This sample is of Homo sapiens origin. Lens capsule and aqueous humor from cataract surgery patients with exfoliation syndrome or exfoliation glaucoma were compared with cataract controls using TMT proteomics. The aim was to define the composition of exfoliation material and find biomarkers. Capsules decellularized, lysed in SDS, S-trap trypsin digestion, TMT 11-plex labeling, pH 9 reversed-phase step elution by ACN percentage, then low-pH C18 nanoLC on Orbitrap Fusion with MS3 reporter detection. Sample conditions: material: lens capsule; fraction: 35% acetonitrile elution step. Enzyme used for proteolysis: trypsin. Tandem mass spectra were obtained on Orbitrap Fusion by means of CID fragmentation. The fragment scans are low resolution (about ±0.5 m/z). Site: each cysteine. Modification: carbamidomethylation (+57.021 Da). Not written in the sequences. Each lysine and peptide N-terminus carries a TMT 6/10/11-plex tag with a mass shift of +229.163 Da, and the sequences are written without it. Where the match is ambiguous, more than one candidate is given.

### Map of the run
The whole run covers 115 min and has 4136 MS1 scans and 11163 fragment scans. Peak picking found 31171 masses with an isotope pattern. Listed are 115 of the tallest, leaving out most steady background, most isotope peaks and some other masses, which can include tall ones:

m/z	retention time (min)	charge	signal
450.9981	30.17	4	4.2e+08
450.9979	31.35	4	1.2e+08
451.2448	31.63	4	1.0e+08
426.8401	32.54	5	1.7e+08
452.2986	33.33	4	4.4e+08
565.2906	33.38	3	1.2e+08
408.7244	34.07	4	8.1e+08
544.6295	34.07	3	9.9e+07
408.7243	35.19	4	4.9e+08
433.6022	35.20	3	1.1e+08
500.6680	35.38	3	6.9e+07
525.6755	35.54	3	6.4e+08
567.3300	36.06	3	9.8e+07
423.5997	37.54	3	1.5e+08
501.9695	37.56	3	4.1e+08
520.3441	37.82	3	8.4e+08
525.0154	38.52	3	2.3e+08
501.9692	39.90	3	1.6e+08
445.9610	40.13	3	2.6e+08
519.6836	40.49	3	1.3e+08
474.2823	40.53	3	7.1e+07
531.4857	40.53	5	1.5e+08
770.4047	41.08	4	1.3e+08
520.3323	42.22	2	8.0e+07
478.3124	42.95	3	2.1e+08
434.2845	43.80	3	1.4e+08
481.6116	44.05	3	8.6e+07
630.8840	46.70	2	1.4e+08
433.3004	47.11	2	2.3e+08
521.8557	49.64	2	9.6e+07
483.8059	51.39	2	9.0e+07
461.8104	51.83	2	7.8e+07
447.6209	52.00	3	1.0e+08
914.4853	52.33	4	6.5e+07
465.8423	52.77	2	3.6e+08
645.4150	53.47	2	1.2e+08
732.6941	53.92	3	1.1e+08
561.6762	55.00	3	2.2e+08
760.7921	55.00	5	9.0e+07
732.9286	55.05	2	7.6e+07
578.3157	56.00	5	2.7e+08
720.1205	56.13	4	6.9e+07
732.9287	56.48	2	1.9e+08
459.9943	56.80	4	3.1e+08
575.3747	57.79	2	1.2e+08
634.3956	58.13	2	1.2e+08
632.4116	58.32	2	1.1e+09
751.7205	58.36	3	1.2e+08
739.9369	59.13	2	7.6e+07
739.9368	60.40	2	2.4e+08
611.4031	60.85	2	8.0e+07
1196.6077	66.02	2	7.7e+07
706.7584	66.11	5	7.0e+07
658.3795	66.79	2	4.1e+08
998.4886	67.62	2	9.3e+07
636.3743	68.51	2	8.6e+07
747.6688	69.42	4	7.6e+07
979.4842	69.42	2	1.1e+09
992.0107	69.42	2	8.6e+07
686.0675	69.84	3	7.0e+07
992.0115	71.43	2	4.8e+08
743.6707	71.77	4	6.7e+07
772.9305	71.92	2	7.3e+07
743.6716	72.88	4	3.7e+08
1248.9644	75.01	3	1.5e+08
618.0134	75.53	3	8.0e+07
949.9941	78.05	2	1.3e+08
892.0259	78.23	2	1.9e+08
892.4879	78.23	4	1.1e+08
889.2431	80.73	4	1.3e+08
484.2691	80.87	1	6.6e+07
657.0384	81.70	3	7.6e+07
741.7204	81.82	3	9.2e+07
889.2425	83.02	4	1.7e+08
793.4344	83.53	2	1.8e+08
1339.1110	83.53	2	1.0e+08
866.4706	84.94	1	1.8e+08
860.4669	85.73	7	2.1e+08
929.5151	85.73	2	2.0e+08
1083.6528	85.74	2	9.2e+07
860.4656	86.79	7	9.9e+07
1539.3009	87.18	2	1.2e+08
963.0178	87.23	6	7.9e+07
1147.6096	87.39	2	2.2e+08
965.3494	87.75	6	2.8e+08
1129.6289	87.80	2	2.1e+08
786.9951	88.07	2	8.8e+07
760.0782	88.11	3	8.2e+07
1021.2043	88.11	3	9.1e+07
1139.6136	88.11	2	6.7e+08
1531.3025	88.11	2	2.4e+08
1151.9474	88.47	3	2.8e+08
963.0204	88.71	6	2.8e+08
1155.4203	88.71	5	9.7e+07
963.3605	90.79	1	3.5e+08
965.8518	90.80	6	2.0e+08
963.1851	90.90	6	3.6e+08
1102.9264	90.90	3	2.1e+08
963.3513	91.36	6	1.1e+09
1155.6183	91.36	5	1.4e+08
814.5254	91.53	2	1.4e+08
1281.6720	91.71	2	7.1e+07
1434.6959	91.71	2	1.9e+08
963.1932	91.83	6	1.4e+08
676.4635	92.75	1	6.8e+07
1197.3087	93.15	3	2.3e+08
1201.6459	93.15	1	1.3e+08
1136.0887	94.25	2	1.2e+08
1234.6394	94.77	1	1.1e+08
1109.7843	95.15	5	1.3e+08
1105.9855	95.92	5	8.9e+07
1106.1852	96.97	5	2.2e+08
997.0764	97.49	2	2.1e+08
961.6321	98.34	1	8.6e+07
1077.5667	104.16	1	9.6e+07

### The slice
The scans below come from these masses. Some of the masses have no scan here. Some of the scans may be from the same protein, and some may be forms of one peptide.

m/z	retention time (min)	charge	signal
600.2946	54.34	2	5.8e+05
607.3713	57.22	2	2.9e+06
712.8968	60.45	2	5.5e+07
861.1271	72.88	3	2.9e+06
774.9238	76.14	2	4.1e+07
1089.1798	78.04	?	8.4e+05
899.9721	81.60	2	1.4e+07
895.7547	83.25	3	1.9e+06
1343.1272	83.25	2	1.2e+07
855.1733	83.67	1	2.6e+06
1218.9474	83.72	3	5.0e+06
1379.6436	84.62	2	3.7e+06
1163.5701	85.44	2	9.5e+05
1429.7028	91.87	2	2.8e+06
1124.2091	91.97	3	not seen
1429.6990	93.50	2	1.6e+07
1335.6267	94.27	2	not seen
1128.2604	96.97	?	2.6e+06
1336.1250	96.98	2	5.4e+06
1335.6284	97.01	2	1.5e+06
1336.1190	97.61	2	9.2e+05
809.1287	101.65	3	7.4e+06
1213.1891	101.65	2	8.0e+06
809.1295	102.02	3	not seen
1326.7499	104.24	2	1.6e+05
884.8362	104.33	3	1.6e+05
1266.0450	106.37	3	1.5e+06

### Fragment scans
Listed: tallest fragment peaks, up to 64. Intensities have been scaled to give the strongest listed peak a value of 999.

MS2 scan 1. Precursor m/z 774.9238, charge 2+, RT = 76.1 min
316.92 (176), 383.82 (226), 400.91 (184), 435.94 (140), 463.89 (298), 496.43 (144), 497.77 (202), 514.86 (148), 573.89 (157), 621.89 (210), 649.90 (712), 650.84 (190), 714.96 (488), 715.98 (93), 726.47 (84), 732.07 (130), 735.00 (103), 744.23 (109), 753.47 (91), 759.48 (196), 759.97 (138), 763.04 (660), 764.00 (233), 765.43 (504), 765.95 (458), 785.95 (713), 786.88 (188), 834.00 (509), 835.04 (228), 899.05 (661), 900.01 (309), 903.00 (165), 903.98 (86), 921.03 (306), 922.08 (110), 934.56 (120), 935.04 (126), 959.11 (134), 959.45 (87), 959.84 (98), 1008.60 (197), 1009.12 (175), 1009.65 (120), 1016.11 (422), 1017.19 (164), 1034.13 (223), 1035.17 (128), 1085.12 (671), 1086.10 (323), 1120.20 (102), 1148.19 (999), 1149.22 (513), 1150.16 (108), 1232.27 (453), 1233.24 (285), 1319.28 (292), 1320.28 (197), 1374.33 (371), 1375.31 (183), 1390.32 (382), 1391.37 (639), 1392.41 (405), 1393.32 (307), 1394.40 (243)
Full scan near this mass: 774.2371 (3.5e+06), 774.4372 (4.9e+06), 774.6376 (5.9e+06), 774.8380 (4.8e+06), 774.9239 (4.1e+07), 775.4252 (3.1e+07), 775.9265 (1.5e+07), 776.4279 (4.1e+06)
What each peak is: 400.91 y3 +PER | 514.86 y4 +N | 714.96 y6 +SL | 785.95 y7 +A | 899.05 y8 +L | 1085.12 y9 +W | 1232.27 y10 +F | 316.92 b1 +S | 463.89 b2 +F | 649.90 b3 +W | 763.04 b4 +L | 834.00 b5 +A | 921.03 b6 +S | 1034.13 b7 +L | 1148.19 b8 +N | 1374.33 b10 +PE | 383.82 y3-17 | 497.77 y4-17 | 903.00 b6-18 | 435.94 a2 | 621.89 a3 | 735.00 a4 | 1120.20 a8 | 765.43 precursor-18^2 | 650.84 b3+i | 715.98 y6+i | 764.00 b4+i | 786.88 y7+i | 835.04 b5+i | 900.01 y8+i | 903.98 b6-18+i | 922.08 b6+i | 1035.17 b7+i | 1086.10 y9+i | 1149.22 b8+i | 1233.24 y10+i | 1375.31 b10+i
Candidate sequences: {"SFWLASLNPER": "firm"}

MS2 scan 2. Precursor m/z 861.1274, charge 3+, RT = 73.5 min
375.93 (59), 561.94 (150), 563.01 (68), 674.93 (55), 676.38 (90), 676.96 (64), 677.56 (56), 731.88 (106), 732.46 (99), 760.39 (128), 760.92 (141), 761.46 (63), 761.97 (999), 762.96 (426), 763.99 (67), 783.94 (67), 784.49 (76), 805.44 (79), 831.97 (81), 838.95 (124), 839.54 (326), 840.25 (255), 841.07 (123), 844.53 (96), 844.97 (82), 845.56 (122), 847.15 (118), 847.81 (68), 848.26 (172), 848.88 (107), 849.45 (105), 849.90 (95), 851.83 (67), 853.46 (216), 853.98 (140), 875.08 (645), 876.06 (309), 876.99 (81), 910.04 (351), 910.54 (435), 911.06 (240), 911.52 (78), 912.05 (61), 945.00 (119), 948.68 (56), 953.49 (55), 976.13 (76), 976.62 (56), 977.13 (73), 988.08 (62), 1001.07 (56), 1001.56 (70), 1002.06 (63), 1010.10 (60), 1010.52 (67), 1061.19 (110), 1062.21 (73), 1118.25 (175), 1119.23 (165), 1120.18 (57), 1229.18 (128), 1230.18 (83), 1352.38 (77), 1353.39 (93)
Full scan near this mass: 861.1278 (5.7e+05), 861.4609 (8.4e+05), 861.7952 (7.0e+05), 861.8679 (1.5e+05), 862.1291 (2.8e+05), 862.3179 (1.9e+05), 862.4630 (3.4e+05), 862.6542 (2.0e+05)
What each peak is: 375.93 y1 +K | 561.94 y2 +W | 1061.19 y6 | 1118.25 y7 +G | 1352.38 y9 +PH | 1229.18 b9 | 731.88 b11^2 +PH | 760.92 b12^2 +G | 1010.10 b16^2 | 847.15 a6 | 761.97 y4 or b5 | 844.53 b13-18^2 or y12-18^2 | 853.46 b13^2 or y12^2 | 875.08 y5 or b6 | 910.04 b14^2 or y13^2 | 563.01 y2+i | 1062.21 y6+i | 1230.18 b9+i
Candidate sequences: {"SQTTDIPPCPHGWISLWK": "firm"}

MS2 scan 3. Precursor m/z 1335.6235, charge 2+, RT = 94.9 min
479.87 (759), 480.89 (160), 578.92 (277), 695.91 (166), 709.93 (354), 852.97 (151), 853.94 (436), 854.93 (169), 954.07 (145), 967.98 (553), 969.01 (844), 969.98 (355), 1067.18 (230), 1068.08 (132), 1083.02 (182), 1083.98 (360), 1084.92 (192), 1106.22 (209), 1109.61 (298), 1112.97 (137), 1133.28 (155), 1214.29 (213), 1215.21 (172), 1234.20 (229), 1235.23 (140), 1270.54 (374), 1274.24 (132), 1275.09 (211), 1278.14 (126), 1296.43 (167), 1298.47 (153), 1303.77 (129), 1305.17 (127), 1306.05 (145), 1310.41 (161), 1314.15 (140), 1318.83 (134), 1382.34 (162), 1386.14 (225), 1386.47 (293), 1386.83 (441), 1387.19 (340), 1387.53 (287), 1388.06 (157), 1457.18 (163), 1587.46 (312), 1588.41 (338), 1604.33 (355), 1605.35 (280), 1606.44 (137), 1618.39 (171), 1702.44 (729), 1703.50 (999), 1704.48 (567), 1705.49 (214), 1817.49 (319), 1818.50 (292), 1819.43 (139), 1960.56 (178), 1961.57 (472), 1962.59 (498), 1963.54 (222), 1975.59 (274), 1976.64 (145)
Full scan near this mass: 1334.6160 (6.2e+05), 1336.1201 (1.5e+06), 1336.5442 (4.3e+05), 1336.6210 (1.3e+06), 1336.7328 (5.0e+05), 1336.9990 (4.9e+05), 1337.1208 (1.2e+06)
What each peak is: 479.87 y4 | 852.97 y7 +VCN | 967.98 y8 +D | 1083.02 y9 +N(+0.98) | 1960.56 y16 | 578.92 b3 +FTT | 709.93 b4 +M | 954.07 b6 +PF | 1067.18 b7 +L | 1214.29 b8 +F | 1587.46 b11 +CNV | 1702.44 b12 +N(+0.98) | 1817.49 b13 +D | 1278.14 y11-18 | 480.89 y4+i | 1068.08 b7+i | 1215.21 b8+i | 1588.41 b11+i | 1818.50 b13+i
Candidate sequences: {"FTTMPFLFCNVN(+0.98)DVCNFASR": "fair", "FTTMPFLFCNVNDVCN(+0.98)FASR": "speculative"}

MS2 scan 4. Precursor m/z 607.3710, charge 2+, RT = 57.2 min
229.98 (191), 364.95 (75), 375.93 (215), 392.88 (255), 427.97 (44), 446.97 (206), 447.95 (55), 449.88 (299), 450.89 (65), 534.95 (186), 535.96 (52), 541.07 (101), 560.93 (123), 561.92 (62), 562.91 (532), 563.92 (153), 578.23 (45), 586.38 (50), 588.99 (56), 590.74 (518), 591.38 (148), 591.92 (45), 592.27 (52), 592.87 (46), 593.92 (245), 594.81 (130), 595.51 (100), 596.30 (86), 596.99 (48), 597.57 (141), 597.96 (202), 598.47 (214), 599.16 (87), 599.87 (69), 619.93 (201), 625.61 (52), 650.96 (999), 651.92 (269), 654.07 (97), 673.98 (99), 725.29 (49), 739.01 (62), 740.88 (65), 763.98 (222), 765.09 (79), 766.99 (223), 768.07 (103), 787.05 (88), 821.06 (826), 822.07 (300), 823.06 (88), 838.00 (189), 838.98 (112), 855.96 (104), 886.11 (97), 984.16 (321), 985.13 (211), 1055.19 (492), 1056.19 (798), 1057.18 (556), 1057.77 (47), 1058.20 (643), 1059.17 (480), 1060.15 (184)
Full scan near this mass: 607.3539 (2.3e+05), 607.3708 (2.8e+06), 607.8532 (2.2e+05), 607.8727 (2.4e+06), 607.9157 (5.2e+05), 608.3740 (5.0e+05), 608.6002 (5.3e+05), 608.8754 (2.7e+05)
What each peak is: 375.93 y1 +K | 446.97 y2 +A | 593.92 y3 +F | 650.96 y4 +G | 821.06 y6 +GI | 392.88 b1 +Y | 449.88 b2 +G | 562.91 b3 +I | 619.93 b4 +G | 766.99 b5 +F | 838.00 b6 +A | 364.95 a1 | 534.95 a3 | 739.01 a5 | 597.96 precursor-18^2 | 447.95 y2+i | 450.89 b2+i | 563.92 b3+i | 651.92 y4+i | 768.07 b5+i | 822.07 y6+i | 838.98 b6+i
Candidate sequences: {"YGIGFAK": "good"}

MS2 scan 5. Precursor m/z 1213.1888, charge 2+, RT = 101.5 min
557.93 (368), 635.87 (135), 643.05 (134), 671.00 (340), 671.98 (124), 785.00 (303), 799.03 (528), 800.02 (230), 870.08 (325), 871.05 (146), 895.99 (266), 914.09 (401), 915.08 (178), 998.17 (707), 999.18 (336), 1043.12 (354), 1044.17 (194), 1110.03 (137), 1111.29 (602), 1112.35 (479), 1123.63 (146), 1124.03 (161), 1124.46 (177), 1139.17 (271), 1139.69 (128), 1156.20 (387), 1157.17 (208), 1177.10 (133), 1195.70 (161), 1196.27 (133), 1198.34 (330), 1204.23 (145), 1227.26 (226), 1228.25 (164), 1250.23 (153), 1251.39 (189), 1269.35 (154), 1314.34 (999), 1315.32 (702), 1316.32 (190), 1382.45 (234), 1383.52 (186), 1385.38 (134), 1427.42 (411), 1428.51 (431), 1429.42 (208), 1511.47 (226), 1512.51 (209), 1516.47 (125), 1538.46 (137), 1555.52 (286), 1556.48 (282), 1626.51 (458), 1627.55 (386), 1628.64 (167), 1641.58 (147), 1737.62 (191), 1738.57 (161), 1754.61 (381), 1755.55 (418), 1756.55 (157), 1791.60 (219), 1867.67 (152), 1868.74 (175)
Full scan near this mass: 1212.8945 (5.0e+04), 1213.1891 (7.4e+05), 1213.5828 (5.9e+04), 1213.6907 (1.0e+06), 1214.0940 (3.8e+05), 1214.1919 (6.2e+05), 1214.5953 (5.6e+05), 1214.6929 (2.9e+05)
What each peak is: 785.00 y6 | 914.09 y7 +E | 1043.12 y8 +E | 1156.20 y9 +L | 1227.26 y10 +A | 1314.34 y11 +S | 1427.42 y12 +I | 1555.52 y13 +Q | 1626.51 y14 +A | 1754.61 y15 +Q | 1867.67 y16 +I | 557.93 b3 +LSQ | 671.00 b4 +I | 799.03 b5 +Q | 870.08 b6 +A | 998.17 b7 +Q | 1111.29 b8 +I | 1198.34 b9 +S | 1269.35 b10 +A | 1382.45 b11 +L | 1511.47 b12 +E | 1139.17 y9-17 | 1538.46 y13-17 | 1737.62 y15-17 | 1251.39 b10-18 | 643.05 a4 | 671.98 b4+i | 800.02 b5+i | 871.05 b6+i | 915.08 y7+i | 999.18 b7+i | 1044.17 y8+i | 1112.35 b8+i | 1157.17 y9+i | 1228.25 y10+i | 1315.32 y11+i | 1383.52 b11+i | 1428.51 y12+i | 1512.51 b12+i | 1556.48 y13+i | 1627.55 y14+i | 1738.57 y15-17+i | 1755.55 y15+i | 1868.74 y16+i
Candidate sequences: {"LSQIQAQISALEEQLQQIR": "firm"}

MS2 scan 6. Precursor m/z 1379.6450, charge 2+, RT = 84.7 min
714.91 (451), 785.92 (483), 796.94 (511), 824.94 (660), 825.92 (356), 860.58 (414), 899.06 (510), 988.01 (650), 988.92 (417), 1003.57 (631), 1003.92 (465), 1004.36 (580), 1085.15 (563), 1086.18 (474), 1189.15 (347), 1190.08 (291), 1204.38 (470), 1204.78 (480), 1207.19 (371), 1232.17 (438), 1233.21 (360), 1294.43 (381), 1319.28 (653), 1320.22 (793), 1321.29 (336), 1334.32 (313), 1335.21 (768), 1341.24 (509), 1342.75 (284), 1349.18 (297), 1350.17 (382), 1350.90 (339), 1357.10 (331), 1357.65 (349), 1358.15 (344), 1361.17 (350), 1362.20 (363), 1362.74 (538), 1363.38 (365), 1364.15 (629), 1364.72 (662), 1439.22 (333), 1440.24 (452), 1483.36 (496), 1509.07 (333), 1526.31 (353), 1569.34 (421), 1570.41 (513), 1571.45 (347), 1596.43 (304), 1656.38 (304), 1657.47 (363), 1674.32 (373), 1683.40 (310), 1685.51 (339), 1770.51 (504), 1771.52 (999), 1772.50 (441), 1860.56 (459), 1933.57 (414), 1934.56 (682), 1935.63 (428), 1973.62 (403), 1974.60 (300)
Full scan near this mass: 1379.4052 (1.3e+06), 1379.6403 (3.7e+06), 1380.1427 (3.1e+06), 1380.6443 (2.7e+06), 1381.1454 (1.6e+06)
Against scan 1, the neutral mass is about 1209.44 Da heavier. The peaks in common include that scan's y6, y7, y8, y9 and y10. Shifted by that mass: that scan's b1 to 1526.31 (b11 here).
What each peak is: 714.91 y6 | 785.92 y7 +A | 899.06 y8 +L | 1085.15 y9 +W | 1232.17 y10 +F | 1319.28 y11 +S | 1569.34 y13 +SY | 1683.40 y14 +N | 1770.51 y15 +S | 1933.57 y16 +Y | 824.94 b5 | 988.01 b6 +Y | 1189.15 b8 +SN | 1439.22 b10 +SY | 1526.31 b11 +S | 825.92 b5+i | 988.92 b6+i | 1086.18 y9+i | 1190.08 b8+i | 1233.21 y10+i | 1570.41 y13+i
Candidate sequences: {"GTCNYYSNSYSFWLASLNPER": "firm"}

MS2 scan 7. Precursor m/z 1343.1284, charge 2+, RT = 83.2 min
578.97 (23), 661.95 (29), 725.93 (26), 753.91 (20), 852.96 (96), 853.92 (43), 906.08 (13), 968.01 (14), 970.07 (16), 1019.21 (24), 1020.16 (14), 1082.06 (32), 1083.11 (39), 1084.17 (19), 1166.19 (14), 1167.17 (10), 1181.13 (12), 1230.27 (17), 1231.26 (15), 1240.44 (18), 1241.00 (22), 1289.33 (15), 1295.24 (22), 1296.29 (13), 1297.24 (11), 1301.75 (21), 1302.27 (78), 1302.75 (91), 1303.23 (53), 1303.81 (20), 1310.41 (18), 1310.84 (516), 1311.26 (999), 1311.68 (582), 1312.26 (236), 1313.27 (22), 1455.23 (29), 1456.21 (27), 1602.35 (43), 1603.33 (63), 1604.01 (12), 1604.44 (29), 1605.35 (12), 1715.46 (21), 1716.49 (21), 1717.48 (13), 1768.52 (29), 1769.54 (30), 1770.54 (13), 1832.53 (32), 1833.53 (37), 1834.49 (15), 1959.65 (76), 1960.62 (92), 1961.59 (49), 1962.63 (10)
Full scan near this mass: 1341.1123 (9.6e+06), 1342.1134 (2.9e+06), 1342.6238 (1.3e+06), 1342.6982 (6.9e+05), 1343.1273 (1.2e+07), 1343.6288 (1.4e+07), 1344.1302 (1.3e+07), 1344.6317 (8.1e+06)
What each peak is: 852.96 y7 | 1082.06 y9 +ND | 1295.24 y11 +NV | 1455.23 y12 +C | 1602.35 y13 +F | 1715.46 y14 +L | 1959.65 y16 +PF | 578.97 b3 +FTT | 725.93 b4 +M(+15.99) | 1083.11 b7 +PFL | 1603.33 b11 | 1832.53 b13 +ND | 853.92 y7+i | 1084.17 b7+i | 1296.29 y11+i | 1456.21 y12+i | 1716.49 y14+i | 1833.53 b13+i | 1960.62 y16+i
Candidate sequences: {"FTTM(+15.99)PFLFCNVNDVCNFASR": "good"}

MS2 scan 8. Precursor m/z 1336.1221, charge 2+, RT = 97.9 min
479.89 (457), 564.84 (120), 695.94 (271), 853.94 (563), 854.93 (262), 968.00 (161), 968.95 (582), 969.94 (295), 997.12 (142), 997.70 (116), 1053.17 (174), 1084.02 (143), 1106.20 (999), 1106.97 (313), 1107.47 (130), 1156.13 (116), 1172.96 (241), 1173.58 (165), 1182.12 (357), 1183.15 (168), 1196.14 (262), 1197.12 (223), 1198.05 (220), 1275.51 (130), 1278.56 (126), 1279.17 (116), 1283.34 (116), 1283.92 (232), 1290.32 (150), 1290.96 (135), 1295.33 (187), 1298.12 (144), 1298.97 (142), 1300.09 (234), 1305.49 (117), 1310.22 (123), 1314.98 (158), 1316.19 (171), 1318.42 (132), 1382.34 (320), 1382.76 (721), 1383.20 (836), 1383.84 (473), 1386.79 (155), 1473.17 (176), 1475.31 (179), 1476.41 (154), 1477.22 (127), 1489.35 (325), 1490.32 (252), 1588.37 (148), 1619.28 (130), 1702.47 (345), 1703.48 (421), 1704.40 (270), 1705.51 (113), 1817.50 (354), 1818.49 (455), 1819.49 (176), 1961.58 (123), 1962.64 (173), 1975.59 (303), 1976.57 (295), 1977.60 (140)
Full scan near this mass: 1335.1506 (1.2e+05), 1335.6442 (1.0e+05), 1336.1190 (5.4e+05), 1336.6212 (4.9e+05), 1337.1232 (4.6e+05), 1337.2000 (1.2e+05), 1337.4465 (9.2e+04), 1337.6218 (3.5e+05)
What each peak is: no ion series assigned
Candidate sequences: unknown

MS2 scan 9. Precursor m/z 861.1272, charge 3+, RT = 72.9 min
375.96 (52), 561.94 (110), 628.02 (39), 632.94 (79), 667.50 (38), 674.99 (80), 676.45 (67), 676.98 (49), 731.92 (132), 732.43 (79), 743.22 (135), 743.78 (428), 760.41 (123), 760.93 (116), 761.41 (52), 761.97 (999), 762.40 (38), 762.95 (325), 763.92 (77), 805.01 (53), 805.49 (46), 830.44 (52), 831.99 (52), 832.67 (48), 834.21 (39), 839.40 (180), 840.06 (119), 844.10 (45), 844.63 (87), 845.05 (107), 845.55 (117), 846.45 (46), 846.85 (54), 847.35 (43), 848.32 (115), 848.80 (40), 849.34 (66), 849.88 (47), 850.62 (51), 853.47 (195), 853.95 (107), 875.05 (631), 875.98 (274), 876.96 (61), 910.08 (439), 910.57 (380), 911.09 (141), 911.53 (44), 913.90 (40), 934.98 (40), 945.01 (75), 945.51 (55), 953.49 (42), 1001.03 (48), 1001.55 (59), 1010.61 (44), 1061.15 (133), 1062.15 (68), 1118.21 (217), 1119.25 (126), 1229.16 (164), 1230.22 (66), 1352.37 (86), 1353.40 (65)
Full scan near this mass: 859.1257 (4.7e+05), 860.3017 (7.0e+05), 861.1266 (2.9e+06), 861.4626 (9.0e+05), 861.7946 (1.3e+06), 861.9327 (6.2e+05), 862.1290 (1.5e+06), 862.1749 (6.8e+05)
Same precursor as scan 2. Shared peaks include scan 2's b9, b11^2, y1, y2, y6, y7 and y9.
What each peak is: 375.96 y1 +K | 561.94 y2 +W | 674.99 y3 +L | 1061.15 y6 +WIS | 1118.21 y7 +G | 628.02 y8^2 +H | 1352.37 y9 +P | 676.45 y9^2 | 805.01 y11^2 +PC | 1229.16 b9 | 731.92 b11^2 +PH | 760.41 b12^2 +G | 761.97 y4 or b5 | 844.63 b13-18^2 or y12-18^2 | 853.47 b13^2 or y12^2 | 910.08 y13^2 or b14^2 | 1062.15 y6+i | 1119.25 y7+i | 1230.22 b9+i | 1353.40 y9+i
Candidate sequences: {"SQTTDIPPCPHGWISLWK": "firm"}

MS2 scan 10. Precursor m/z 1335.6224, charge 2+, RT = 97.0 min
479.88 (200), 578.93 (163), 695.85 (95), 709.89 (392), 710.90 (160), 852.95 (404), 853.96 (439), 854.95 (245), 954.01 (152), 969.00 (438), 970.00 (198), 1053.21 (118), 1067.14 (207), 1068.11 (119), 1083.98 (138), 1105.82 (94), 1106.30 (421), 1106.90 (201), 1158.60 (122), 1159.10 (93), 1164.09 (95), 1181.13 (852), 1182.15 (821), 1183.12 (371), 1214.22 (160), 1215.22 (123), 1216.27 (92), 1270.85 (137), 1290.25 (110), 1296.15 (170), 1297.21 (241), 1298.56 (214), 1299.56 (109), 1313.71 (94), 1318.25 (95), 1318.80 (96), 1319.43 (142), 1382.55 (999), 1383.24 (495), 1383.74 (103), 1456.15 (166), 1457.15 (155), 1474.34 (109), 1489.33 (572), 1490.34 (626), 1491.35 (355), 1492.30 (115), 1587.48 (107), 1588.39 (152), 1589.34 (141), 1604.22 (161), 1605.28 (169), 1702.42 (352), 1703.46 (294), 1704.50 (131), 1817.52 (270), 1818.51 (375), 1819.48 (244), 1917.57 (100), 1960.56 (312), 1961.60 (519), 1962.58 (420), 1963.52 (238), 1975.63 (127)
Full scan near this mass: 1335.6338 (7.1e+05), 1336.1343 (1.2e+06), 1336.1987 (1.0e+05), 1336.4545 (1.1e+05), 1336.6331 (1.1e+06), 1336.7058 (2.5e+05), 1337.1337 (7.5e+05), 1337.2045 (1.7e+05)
Against scan 7, this peptide measures about 15.01 Da lighter. Shared peaks include scan 7's b3 and y7. Shifted by that mass: that scan's b11 to 1588.39, b13 to 1817.52.
What each peak is: 479.88 y4 | 852.95 y7 +VCN | 1181.13 y10 +VND | 1296.15 y11 +N(+0.98) | 1456.15 y12 +C | 1960.56 y16 | 578.93 b3 +FTT | 709.89 b4 +M | 954.01 b6 +PF | 1067.14 b7 +L | 1214.22 b8 +F | 1489.33 b10 +CN(+0.98) | 1588.39 b11 +V | 1702.42 b12 +N | 1817.52 b13 +D | 1164.09 y10-17 | 710.90 b4+i | 1068.11 b7+i | 1215.22 b8+i | 1457.15 y12+i | 1490.34 b10+i | 1589.34 b11+i | 1703.46 b12+i | 1818.51 b13+i
Candidate sequences: {"FTTMPFLFCN(+0.98)VNDVCNFASR": "good", "FTTMPFLFCNVN(+0.98)DVCNFASR": "speculative"}

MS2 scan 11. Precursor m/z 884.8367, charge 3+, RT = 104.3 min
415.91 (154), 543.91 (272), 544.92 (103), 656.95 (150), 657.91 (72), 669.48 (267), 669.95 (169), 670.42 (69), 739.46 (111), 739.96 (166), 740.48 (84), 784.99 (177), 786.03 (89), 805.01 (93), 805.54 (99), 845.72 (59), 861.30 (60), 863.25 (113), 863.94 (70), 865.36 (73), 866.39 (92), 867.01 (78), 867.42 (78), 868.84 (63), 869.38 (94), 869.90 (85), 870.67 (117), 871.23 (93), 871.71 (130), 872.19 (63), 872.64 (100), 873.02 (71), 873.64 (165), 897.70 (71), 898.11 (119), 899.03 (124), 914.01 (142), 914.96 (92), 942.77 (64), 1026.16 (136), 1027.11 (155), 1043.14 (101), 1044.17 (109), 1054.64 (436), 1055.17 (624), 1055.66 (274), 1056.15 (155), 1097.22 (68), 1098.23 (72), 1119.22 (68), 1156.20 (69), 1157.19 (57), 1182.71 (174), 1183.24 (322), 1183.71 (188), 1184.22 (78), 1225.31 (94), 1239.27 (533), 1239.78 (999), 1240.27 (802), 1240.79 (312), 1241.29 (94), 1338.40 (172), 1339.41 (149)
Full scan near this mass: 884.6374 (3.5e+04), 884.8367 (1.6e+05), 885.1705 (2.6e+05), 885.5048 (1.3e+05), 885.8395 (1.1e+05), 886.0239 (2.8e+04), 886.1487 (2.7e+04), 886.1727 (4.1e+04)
Compared with scan 5, the neutral mass is about 227.13 Da heavier. Recurring here: scan 5's y7, y8 and y9. Moved by the same mass: scan 5's b4 to 898.11 (b6 here), b5 to 1026.16 (b7 here), b6 to 1097.22 (b8 here), b7 to 1225.31 (b9 here), b8 to 1338.40 (b10 here).
What each peak is: 415.91 y3 +QIR | 543.91 y4 +Q | 914.01 y7 +EQL | 1043.14 y8 +E | 1156.20 y9 +L | 1098.23 y19^2 | 898.11 b6 | 1026.16 b7 +Q | 1097.22 b8 +A | 1225.31 b9 +Q | 1338.40 b10 +I | 669.48 b10^2 | 869.90 b14^2 | 1055.17 b17^2 +EQL | 1183.24 b19^2 +QQ | 1239.78 b20^2 +I | 656.95 y5 or b4 | 784.99 y6 or b5 | 544.92 y4+i | 914.96 y7+i | 1157.19 y9+i | 1339.41 b10+i
Candidate sequences: {"VQLSQIQAQISALEEQLQQIR": "firm"}

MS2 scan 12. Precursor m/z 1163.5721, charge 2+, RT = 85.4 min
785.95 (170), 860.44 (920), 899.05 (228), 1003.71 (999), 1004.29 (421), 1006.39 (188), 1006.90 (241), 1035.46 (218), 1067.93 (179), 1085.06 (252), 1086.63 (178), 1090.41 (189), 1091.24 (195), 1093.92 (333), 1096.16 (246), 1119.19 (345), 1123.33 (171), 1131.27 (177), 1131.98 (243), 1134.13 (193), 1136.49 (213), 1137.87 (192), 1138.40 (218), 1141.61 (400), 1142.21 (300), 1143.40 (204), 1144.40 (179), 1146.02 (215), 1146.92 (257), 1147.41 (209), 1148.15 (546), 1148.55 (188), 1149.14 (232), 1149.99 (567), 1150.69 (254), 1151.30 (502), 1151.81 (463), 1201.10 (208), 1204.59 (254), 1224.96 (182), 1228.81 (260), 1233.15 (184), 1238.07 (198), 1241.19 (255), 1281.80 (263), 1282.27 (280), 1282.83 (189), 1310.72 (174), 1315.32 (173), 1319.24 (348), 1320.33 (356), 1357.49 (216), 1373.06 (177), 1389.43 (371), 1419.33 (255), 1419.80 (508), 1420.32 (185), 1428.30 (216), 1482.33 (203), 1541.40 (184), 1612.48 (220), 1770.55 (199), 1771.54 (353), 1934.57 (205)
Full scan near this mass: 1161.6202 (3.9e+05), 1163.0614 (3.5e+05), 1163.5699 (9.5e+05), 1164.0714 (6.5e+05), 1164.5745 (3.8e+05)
What each peak is: no ion series assigned
Candidate sequences: {"YYSNSYSFWLASLNPER": "tentative"}

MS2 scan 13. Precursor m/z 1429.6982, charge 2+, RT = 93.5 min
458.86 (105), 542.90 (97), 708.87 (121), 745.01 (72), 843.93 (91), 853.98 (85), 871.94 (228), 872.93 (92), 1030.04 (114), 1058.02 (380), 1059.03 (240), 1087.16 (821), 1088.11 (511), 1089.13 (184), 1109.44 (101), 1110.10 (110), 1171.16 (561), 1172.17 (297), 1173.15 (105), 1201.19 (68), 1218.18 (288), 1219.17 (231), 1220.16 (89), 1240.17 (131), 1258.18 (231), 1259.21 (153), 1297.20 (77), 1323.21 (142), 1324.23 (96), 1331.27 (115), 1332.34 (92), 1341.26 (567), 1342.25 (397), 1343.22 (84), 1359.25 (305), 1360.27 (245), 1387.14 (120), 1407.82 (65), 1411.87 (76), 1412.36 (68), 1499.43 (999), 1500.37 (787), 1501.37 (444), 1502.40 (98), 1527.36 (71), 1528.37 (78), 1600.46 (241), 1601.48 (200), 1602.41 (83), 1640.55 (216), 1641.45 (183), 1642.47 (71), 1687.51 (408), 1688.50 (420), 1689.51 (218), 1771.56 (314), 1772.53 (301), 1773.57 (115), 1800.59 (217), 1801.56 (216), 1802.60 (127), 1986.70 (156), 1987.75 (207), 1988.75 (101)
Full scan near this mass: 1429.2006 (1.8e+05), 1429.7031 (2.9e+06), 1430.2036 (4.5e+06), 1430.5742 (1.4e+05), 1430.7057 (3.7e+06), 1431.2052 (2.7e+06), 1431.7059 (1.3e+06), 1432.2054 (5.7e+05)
What each peak is: 542.90 y5 | 745.01 y7 +MA | 1087.16 y10 +PMN | 1218.18 y11 +M | 1331.27 y12 +L | 1499.43 y14 +PA | 1600.46 y15 +T | 1687.51 y16 +S | 1800.59 y17 +L | 1986.70 y18 +W | 458.86 b2 +ND | 708.87 b4 +YS | 871.94 b5 +Y | 1058.02 b6 +W | 1171.16 b7 +L | 1258.18 b8 +S | 1359.25 b9 +T | 1527.36 b11 +PA | 1640.55 b12 +L | 1771.56 b13 +M | 1201.19 y11-17 | 853.98 b5-18 | 1240.17 b8-18 | 1341.26 b9-18 | 1030.04 a6 | 843.93 y16^2 or a5 | 872.93 b5+i | 1059.03 b6+i | 1088.11 y10+i | 1172.17 b7+i | 1219.17 y11+i | 1259.21 b8+i | 1332.34 y12+i | 1342.25 b9-18+i | 1360.27 b9+i | 1500.37 y14+i | 1528.37 b11+i | 1601.48 y15+i | 1641.45 b12+i | 1688.50 y16+i | 1772.53 b13+i | 1801.56 y17+i | 1987.75 y18+i
Candidate sequences: {"NDYSYWLSTPALMPMNMAPITGR": "firm"}

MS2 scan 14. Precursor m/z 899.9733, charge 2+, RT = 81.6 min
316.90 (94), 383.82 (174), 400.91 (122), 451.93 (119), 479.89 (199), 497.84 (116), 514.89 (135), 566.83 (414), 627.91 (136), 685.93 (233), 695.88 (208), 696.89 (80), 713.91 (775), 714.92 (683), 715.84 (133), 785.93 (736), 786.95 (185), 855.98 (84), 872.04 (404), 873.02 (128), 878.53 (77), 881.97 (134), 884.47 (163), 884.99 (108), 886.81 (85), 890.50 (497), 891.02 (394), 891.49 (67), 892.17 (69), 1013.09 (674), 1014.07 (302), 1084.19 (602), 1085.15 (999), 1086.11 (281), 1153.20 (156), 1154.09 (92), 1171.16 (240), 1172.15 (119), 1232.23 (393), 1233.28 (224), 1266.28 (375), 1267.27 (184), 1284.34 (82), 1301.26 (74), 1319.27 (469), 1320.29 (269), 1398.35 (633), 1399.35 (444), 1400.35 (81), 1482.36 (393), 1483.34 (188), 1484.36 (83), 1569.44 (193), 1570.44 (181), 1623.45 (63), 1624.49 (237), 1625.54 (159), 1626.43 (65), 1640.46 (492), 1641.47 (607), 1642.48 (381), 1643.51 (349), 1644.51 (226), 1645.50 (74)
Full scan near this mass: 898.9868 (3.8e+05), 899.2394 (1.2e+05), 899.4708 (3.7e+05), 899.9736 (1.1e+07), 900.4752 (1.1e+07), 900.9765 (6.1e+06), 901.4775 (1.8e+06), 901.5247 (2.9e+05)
Compared with scan 1, this peptide measures about 250.10 Da heavier. Shared peaks include scan 1's b1, y3, y4, y7, y9 and y10. Moved by the same mass: that scan's b2 to 713.91 (b4 here), b4 to 1013.09 (b6 here), b5 to 1084.19 (b7 here), b6 to 1171.16 (b8 here), b7 to 1284.34 (b9 here).
What each peak is: 400.91 y3 +PER | 514.89 y4 +N | 627.91 y5 +L | 785.93 y7 +AS | 1085.15 y9 +WL | 1232.23 y10 +F | 1319.27 y11 +S | 1482.36 y12 +Y | 316.90 b1 +S | 479.89 b2 +Y | 566.83 b3 +S | 713.91 b4 +F | 1013.09 b6 +WL | 1084.19 b7 +A | 1171.16 b8 +S | 1284.34 b9 +L | 1398.35 b10 +N | 1624.49 b12 +PE | 383.82 y3-17 | 497.84 y4-17 | 1301.26 y11-18 | 695.88 b4-18 | 881.97 b5-18 | 1153.20 b8-18 | 1266.28 b9-18 | 451.93 a2 | 685.93 a4 | 872.04 a5 | 890.50 precursor-18^2 | 696.89 b4-18+i | 786.95 y7+i | 1014.07 b6+i | 1086.11 y9+i | 1154.09 b8-18+i | 1172.15 b8+i | 1233.28 y10+i | 1267.27 b9-18+i | 1320.29 y11+i | 1399.35 b10+i | 1483.34 y12+i | 1625.54 b12+i
Candidate sequences: {"SYSFWLASLNPER": "firm"}

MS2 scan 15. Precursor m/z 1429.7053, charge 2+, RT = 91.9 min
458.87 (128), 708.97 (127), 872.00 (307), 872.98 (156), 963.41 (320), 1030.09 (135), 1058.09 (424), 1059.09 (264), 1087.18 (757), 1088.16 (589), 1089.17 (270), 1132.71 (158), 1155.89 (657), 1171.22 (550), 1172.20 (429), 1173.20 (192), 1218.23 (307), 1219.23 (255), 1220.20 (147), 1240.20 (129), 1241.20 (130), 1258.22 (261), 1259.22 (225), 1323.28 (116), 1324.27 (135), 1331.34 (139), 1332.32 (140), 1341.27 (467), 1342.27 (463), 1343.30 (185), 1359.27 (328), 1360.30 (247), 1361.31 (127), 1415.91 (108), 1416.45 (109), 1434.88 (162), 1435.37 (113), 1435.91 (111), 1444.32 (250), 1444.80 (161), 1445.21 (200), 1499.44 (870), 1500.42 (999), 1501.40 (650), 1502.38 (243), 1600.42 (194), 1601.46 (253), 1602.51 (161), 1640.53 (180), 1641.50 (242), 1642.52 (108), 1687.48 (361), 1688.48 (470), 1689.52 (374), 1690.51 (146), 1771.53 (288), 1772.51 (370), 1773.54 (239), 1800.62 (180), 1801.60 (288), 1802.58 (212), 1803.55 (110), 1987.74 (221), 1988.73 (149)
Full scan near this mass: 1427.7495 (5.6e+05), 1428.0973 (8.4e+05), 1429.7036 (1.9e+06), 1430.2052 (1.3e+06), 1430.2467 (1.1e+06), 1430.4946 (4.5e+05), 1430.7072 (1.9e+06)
The same precursor as scan 13, but 2 min earlier. The peaks in common include that scan's b12, b13, y10, y11, y14, y15, y16 and y17.
What each peak is: 1087.18 y10 | 1218.23 y11 +M | 1499.44 y14 +PAL | 1600.42 y15 +T | 1687.48 y16 +S | 1800.62 y17 +L | 458.87 b2 +ND | 708.97 b4 +YS | 872.00 b5 +Y | 1058.09 b6 +W | 1171.22 b7 +L | 1258.22 b8 +S | 1359.27 b9 +T | 1640.53 b12 +PAL | 1771.53 b13 +M | 1240.20 b8-18 | 1241.20 b8-17 | 1341.27 b9-18 | 1030.09 a6 | 1331.34 y12 or a9 | 872.98 b5+i | 1059.09 b6+i | 1088.16 y10+i | 1172.20 b7+i | 1219.23 y11+i | 1259.22 b8+i | 1342.27 b9-18+i | 1360.30 b9+i | 1500.42 y14+i | 1688.48 y16+i | 1772.51 b13+i
Candidate sequences: {"NDYSYWLSTPALMPMNMAPITGR": "good"}

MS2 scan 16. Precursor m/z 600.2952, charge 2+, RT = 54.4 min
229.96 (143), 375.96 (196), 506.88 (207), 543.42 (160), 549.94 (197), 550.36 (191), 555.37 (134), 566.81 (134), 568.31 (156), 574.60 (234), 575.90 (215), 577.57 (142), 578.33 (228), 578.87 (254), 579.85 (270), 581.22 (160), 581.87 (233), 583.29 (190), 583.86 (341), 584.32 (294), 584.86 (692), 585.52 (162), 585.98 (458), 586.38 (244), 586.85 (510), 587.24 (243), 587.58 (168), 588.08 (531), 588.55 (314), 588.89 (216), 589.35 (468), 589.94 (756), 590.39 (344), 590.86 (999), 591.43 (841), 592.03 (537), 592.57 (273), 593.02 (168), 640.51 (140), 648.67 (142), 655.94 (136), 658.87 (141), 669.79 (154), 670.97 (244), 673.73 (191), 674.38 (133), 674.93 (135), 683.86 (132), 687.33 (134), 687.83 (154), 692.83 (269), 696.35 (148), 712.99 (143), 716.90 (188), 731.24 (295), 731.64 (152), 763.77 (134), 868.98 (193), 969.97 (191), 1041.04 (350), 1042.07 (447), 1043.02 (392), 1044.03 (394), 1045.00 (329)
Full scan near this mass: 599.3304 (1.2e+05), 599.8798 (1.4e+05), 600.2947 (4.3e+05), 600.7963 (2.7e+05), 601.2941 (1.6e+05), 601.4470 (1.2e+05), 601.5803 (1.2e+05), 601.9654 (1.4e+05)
What each peak is: no ion series assigned
Candidate sequences: none found

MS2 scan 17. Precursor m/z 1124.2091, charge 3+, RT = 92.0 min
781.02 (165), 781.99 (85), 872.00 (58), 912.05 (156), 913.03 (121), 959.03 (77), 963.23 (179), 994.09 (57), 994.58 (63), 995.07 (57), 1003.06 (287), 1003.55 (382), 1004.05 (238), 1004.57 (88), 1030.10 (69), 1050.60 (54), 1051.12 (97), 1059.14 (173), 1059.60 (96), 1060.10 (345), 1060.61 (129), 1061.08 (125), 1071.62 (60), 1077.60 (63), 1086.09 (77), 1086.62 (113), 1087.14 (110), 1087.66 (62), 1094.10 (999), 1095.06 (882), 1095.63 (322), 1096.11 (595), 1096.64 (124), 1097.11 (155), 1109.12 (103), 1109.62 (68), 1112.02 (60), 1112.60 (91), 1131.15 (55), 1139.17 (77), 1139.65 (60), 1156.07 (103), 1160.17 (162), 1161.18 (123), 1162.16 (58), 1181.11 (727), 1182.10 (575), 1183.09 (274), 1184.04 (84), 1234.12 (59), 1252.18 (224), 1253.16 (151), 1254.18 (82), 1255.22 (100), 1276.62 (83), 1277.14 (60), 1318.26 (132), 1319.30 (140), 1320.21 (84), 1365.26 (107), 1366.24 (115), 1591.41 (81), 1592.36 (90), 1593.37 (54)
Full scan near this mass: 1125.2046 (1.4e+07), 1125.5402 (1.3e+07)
What each peak is: 1094.10 y9 | 1181.11 y10 +S | 1252.18 y11 +A | 1365.26 y12 +L | 1156.07 y23^2 | 781.02 b5 | 912.05 b6 +M | 1059.14 b7 +F | 1160.17 b8 +T | 1318.26 b10 +SA | 1591.41 b13 +GSE | 1003.55 b18^2 | 1060.10 b19^2 +L | 1095.63 b20^2 +A | 1234.12 y11-18 | 994.09 b18-18^2 | 1050.60 b19-18^2 | 1086.09 b20-18^2 | 781.99 b5+i | 1161.18 b8+i | 1182.10 y10+i | 1253.16 y11+i | 1366.24 y12+i | 1592.36 b13+i
Candidate sequences: {"GFSFIMFTSAGSEGTGQALASPGSCLEEFR": "good"}

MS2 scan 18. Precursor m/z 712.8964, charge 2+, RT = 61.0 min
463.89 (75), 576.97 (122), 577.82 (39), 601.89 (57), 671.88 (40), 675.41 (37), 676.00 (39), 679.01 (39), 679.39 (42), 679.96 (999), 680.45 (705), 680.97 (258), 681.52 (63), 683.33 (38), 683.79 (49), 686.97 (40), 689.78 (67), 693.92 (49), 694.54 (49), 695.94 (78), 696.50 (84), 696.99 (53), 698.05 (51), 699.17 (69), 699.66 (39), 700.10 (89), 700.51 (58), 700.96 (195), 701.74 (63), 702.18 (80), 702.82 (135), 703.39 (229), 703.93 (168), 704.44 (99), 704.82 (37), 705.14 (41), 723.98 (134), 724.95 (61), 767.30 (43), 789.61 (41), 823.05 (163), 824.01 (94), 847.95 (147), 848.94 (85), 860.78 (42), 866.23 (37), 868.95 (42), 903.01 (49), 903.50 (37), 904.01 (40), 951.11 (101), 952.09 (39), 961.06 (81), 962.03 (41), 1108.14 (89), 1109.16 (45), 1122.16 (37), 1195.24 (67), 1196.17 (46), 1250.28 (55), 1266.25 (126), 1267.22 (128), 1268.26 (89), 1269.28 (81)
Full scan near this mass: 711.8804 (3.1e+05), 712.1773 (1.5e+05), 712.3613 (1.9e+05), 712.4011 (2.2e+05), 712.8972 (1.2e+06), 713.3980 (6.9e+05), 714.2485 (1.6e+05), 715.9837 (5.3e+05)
What each peak is: 601.89 y5 | 700.96 y6 +V | 847.95 y7 +F | 961.06 y8 +L | 1108.14 y9 +F | 463.89 b2 +SF | 576.97 b3 +L | 723.98 b4 +F | 823.05 b5 +V | 951.11 b6 +Q | 1122.16 b8 +GN | 1250.28 b9 +Q | 695.94 a4 | 577.82 b3+i | 724.95 b4+i | 824.01 b5+i | 848.94 y7+i | 952.09 b6+i | 962.03 y8+i | 1109.16 y9+i
Candidate sequences: {"SFLFVQGNQR": "firm"}

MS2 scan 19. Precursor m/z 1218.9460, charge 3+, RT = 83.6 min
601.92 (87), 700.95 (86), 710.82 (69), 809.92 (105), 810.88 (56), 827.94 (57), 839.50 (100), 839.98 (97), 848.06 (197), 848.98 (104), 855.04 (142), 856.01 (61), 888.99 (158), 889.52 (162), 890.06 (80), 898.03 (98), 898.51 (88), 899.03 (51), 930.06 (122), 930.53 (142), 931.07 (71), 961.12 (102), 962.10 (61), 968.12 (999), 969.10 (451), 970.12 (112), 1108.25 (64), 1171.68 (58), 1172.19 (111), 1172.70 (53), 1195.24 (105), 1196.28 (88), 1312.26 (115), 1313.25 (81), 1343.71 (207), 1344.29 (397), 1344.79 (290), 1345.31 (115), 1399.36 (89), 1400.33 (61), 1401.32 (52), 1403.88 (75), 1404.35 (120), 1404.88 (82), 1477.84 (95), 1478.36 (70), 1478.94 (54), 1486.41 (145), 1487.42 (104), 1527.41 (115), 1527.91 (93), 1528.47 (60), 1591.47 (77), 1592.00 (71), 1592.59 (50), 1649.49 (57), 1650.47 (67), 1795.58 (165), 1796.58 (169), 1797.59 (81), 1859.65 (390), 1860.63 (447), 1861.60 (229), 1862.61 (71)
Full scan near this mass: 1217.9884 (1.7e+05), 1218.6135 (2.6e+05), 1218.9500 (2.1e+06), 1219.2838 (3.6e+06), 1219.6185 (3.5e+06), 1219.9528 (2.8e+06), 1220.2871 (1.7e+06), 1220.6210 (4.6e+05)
Relative to scan 18, this peptide measures about 2230.04 Da heavier. The peaks in common include that scan's y5, y6, y7, y8 and y9.
What each peak is: 601.92 y5 | 700.95 y6 +V | 848.06 y7 +F | 961.12 y8 +L | 1108.25 y9 +F | 1195.24 y10 +S | 1399.36 y12 +GF | 1486.41 y13 +S | 1649.49 y14 +Y | 1859.65 y16 +PL | 930.53 y16^2 | 1172.19 y21^2 | 1344.29 y24^2 +PSC | 855.04 b6 | 968.12 b7 +I | 1312.26 b10 +PSC | 1795.58 b15 | 898.03 b15^2 | 1404.35 b24^2 | 1527.41 b26^2 +FV | 1591.47 b27^2 +Q | 1527.91 y28-18^2 | 1592.00 y29-18^2 | 848.98 y7+i | 856.01 b6+i | 962.10 y8+i | 969.10 b7+i | 1196.28 y10+i | 1313.25 b10+i | 1487.42 y13+i | 1650.47 y14+i | 1796.58 b15+i | 1860.63 y16+i
Candidate sequences: {"HSQTTAIPSCPEGTVPLYSGFSFLFVQGNQR": "firm"}

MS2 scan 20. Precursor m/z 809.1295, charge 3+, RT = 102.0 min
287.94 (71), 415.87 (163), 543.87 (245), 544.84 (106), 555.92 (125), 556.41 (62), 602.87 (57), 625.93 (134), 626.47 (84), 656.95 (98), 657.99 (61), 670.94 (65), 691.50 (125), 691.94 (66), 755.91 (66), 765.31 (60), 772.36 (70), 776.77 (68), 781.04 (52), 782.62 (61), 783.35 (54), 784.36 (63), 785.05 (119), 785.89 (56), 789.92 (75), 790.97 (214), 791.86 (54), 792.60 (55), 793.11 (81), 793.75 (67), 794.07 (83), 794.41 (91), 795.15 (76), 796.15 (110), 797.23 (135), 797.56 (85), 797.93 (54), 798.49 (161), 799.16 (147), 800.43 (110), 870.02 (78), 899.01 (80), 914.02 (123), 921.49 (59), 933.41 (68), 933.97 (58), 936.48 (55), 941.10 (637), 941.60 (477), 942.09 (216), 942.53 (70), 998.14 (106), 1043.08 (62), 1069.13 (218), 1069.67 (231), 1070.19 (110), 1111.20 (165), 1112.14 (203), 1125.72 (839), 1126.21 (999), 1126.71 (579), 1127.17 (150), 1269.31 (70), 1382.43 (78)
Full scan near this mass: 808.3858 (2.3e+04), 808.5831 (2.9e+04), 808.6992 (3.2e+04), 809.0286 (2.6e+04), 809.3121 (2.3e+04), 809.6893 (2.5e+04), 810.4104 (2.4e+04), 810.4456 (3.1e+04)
The same neutral mass as scan 5, at another charge. Recurring here: that scan's b4, b5, b8, b10, b11, y6, y7 and y8.
What each peak is: 287.94 y2 +IR | 415.87 y3 +Q | 543.87 y4 +Q | 656.95 y5 +L | 785.05 y6 +Q | 914.02 y7 +E | 1043.08 y8 +E | 670.94 b4 | 799.16 b5 +Q | 1111.20 b8 +AQI | 1269.31 b10 +SA | 1382.43 b11 +L | 691.50 b11^2 | 941.10 b15^2 | 1069.67 b17^2 +QQ | 1126.21 b18^2 +I | 781.04 b5-18 | 625.93 b10-18^2 | 998.14 b7 or y17^2 | 544.84 y4+i | 785.89 y6+i
Candidate sequences: {"LSQIQAQISALEEQLQQIR": "good"}

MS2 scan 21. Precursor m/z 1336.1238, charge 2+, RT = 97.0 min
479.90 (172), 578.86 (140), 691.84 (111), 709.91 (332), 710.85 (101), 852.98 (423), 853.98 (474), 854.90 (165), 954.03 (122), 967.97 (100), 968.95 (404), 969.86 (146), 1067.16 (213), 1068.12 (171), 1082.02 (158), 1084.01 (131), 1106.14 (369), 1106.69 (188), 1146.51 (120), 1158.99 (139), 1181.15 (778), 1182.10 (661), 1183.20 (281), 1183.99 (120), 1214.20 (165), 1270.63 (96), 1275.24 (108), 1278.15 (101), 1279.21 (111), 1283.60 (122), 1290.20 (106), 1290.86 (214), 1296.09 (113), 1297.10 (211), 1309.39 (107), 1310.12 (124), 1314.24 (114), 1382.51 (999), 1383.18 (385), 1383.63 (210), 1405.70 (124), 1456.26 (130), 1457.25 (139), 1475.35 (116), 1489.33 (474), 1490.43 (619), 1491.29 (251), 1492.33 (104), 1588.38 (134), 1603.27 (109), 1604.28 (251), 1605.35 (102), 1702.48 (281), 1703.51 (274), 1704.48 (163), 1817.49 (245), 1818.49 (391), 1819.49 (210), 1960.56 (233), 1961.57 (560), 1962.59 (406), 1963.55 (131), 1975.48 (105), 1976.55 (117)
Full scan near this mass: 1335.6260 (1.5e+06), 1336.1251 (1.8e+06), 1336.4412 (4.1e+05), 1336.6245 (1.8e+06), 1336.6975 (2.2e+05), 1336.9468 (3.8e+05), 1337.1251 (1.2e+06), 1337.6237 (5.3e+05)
What each peak is: 479.90 y4 | 852.98 y7 +VCN | 967.97 y8 +D | 1082.02 y9 +N | 1181.15 y10 +V | 1296.09 y11 +N(+0.98) | 1456.26 y12 +C | 1603.27 y13 +F | 1960.56 y16 +PFL | 578.86 b3 +FTT | 709.91 b4 +M | 954.03 b6 +PF | 1067.16 b7 +L | 1214.20 b8 +F | 1489.33 b10 +CN(+0.98) | 1588.38 b11 +V | 1702.48 b12 +N | 1817.49 b13 +D | 1279.21 y11-17 | 710.85 b4+i | 1068.12 b7+i | 1182.10 y10+i | 1457.25 y12+i | 1703.51 b12+i
Candidate sequences: {"FTTMPFLFCN(+0.98)VNDVCNFASR as its M+1 isotope": "fair", "FTTMPFLFCN(+0.98)VNDVCN(+0.98)FASR": "speculative", "FTTMPFLFCN(+0.98)VN(+0.98)DVCNFASR": "speculative"}

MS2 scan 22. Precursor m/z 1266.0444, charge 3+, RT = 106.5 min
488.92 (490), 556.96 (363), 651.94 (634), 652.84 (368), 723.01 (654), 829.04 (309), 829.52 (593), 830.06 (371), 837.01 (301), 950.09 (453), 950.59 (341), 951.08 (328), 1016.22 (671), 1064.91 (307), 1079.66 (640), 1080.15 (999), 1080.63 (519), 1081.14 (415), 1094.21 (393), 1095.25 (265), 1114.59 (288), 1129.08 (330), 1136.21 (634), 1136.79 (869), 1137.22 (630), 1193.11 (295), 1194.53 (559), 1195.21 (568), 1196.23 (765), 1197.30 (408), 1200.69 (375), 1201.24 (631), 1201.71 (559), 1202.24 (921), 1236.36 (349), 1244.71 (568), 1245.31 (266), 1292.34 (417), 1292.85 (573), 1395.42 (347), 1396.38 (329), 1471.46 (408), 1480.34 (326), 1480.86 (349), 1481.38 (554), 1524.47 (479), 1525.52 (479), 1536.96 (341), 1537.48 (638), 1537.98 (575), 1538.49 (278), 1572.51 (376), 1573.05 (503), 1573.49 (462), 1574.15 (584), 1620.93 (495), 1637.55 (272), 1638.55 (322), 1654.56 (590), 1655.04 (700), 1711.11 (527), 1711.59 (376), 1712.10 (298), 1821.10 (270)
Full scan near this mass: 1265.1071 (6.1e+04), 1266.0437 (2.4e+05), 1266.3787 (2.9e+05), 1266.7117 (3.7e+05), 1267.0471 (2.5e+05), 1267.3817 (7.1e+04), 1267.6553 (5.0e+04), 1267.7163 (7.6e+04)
What each peak is: 488.92 y2 +LK | 651.94 y3 +Y | 723.01 y4 +A | 1094.21 y7 +EEL | 1195.21 y8 +T | 1395.42 y10 +SL | 1524.47 y11 +E | 1637.55 y12 +I | 556.96 b3 +VLD | 1114.59 b8 | 950.09 b13^2 | 1016.22 b14^2 +M | 1079.66 b15^2 +Q | 1136.79 b16^2 +I | 1201.24 b17^2 +E | 1244.71 b18^2 +S | 1480.86 b22^2 | 1537.48 b23^2 +L | 1573.05 b24^2 +A | 1654.56 b25^2 +Y | 1711.11 b26^2 +L | 1471.46 b9 or b22-18^2 | 1095.25 y7+i | 1396.38 y10+i | 1525.52 y11+i | 1638.55 y12+i
Candidate sequences: {"VLDELTLTKADLEMQIESLTEELAYLK": "firm"}

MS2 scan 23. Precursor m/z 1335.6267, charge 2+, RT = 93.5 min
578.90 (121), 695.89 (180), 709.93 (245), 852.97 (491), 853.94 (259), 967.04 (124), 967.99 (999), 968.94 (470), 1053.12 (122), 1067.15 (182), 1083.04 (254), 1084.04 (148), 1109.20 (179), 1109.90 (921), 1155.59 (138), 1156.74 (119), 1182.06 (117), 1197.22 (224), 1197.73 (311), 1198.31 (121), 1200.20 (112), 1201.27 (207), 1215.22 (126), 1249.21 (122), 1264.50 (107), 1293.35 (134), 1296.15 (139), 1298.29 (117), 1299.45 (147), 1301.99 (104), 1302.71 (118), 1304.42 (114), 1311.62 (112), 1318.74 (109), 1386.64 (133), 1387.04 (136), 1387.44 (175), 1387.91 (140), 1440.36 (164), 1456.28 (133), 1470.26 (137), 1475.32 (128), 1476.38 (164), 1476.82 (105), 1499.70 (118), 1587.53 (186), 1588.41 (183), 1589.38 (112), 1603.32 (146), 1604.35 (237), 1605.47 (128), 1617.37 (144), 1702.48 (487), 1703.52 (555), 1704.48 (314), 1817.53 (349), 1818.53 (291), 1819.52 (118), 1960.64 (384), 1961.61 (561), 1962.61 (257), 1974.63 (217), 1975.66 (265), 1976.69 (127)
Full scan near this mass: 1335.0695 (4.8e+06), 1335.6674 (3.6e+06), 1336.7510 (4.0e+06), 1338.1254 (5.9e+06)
Same precursor as scan 10, but 4 min earlier. A modification may sit on another residue here, which would move the fragments between the two sites. Recurring here: scan 10's b4, b7, b12, b13, y7, y11, y12 and y16.
What each peak is: 852.97 y7 | 967.99 y8 +D | 1083.04 y9 +N(+0.98) | 1182.06 y10 +V | 1296.15 y11 +N | 1456.28 y12 +C | 1603.32 y13 +F | 1960.64 y16 +PFL | 578.90 b3 +FTT | 709.93 b4 +M | 1067.15 b7 +PFL | 1587.53 b11 | 1702.48 b12 +N(+0.98) | 1817.53 b13 +D | 1470.26 b10-18 | 853.94 y7+i | 968.94 y8+i | 1084.04 y9+i | 1588.41 b11+i | 1703.52 b12+i | 1818.53 b13+i | 1961.61 y16+i
Candidate sequences: {"FTTMPFLFCNVN(+0.98)DVCNFASR": "tentative"}

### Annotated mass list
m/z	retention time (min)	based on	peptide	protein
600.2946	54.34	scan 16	unknown	-
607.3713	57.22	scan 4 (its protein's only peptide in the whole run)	YGIGFAK	WNT7A (rests on one peptide)
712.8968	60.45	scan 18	SFLFVQGNQR	COL4A3
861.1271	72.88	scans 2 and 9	SQTTDIPPCPHGWISLWK	COL4A3
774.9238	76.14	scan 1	SFWLASLNPER	COL4A3
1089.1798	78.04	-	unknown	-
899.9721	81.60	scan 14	SYSFWLASLNPER	COL4A3
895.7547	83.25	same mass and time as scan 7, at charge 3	FTTM(+15.99)PFLFCNVNDVCNFASR	COL4A3
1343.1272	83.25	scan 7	FTTM(+15.99)PFLFCNVNDVCNFASR	COL4A3
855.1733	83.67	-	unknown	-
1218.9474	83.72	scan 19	HSQTTAIPSCPEGTVPLYSGFSFLFVQGNQR	COL4A3
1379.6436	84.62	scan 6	GTCNYYSNSYSFWLASLNPER	COL4A3
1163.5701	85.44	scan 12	YYSNSYSFWLASLNPER (only a guess)	COL4A3, if the peptide is right
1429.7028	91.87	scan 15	NDYSYWLSTPALMPMNMAPITGR	COL4A3
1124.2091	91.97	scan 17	GFSFIMFTSAGSEGTGQALASPGSCLEEFR	COL4A3
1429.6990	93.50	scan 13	NDYSYWLSTPALMPMNMAPITGR	COL4A3
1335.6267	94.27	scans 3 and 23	FTTMPFLFCNVN(+0.98)DVCNFASR (site uncertain)	COL4A3
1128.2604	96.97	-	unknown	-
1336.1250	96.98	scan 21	FTTMPFLFCN(+0.98)VNDVCNFASR as its M+1 isotope (modification uncertain)	COL4A3
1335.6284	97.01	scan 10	FTTMPFLFCN(+0.98)VNDVCNFASR (site uncertain)	COL4A3
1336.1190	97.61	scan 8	unknown	-
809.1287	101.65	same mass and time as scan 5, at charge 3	LSQIQAQISALEEQLQQIR	KRT10 (or a close relative), a contaminant
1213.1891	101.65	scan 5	LSQIQAQISALEEQLQQIR	KRT10 (or a close relative), a contaminant
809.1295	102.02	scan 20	LSQIQAQISALEEQLQQIR	KRT10 (or a close relative), a contaminant
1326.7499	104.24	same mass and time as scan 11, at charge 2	VQLSQIQAQISALEEQLQQIR	KRT10 (or a close relative), a contaminant
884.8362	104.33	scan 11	VQLSQIQAQISALEEQLQQIR	KRT10 (or a close relative), a contaminant
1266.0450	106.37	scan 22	VLDELTLTKADLEMQIESLTEELAYLK	KRT10 (or a close relative), a contaminant

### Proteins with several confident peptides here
- Scans 1, 2, 3, 6, 7, 9, 10, 13, 14, 15, 17, 18, 19 and 21: 9 peptides of Collagen alpha-3(IV) chain (COL4A3, Q01955). These scans cover residues 1451-1481, 1497-1539, 1562-1609 and 1620-1640 of its 1670 residues. Scans 12 and 23 may belong here too.
- Scans 5, 11, 20 and 22: 3 peptides of Keratin, type I cytoskeletal 10 (KRT10, P13645), a common contaminant. These scans cover residues 258-284 and 402-422 of its 584 residues.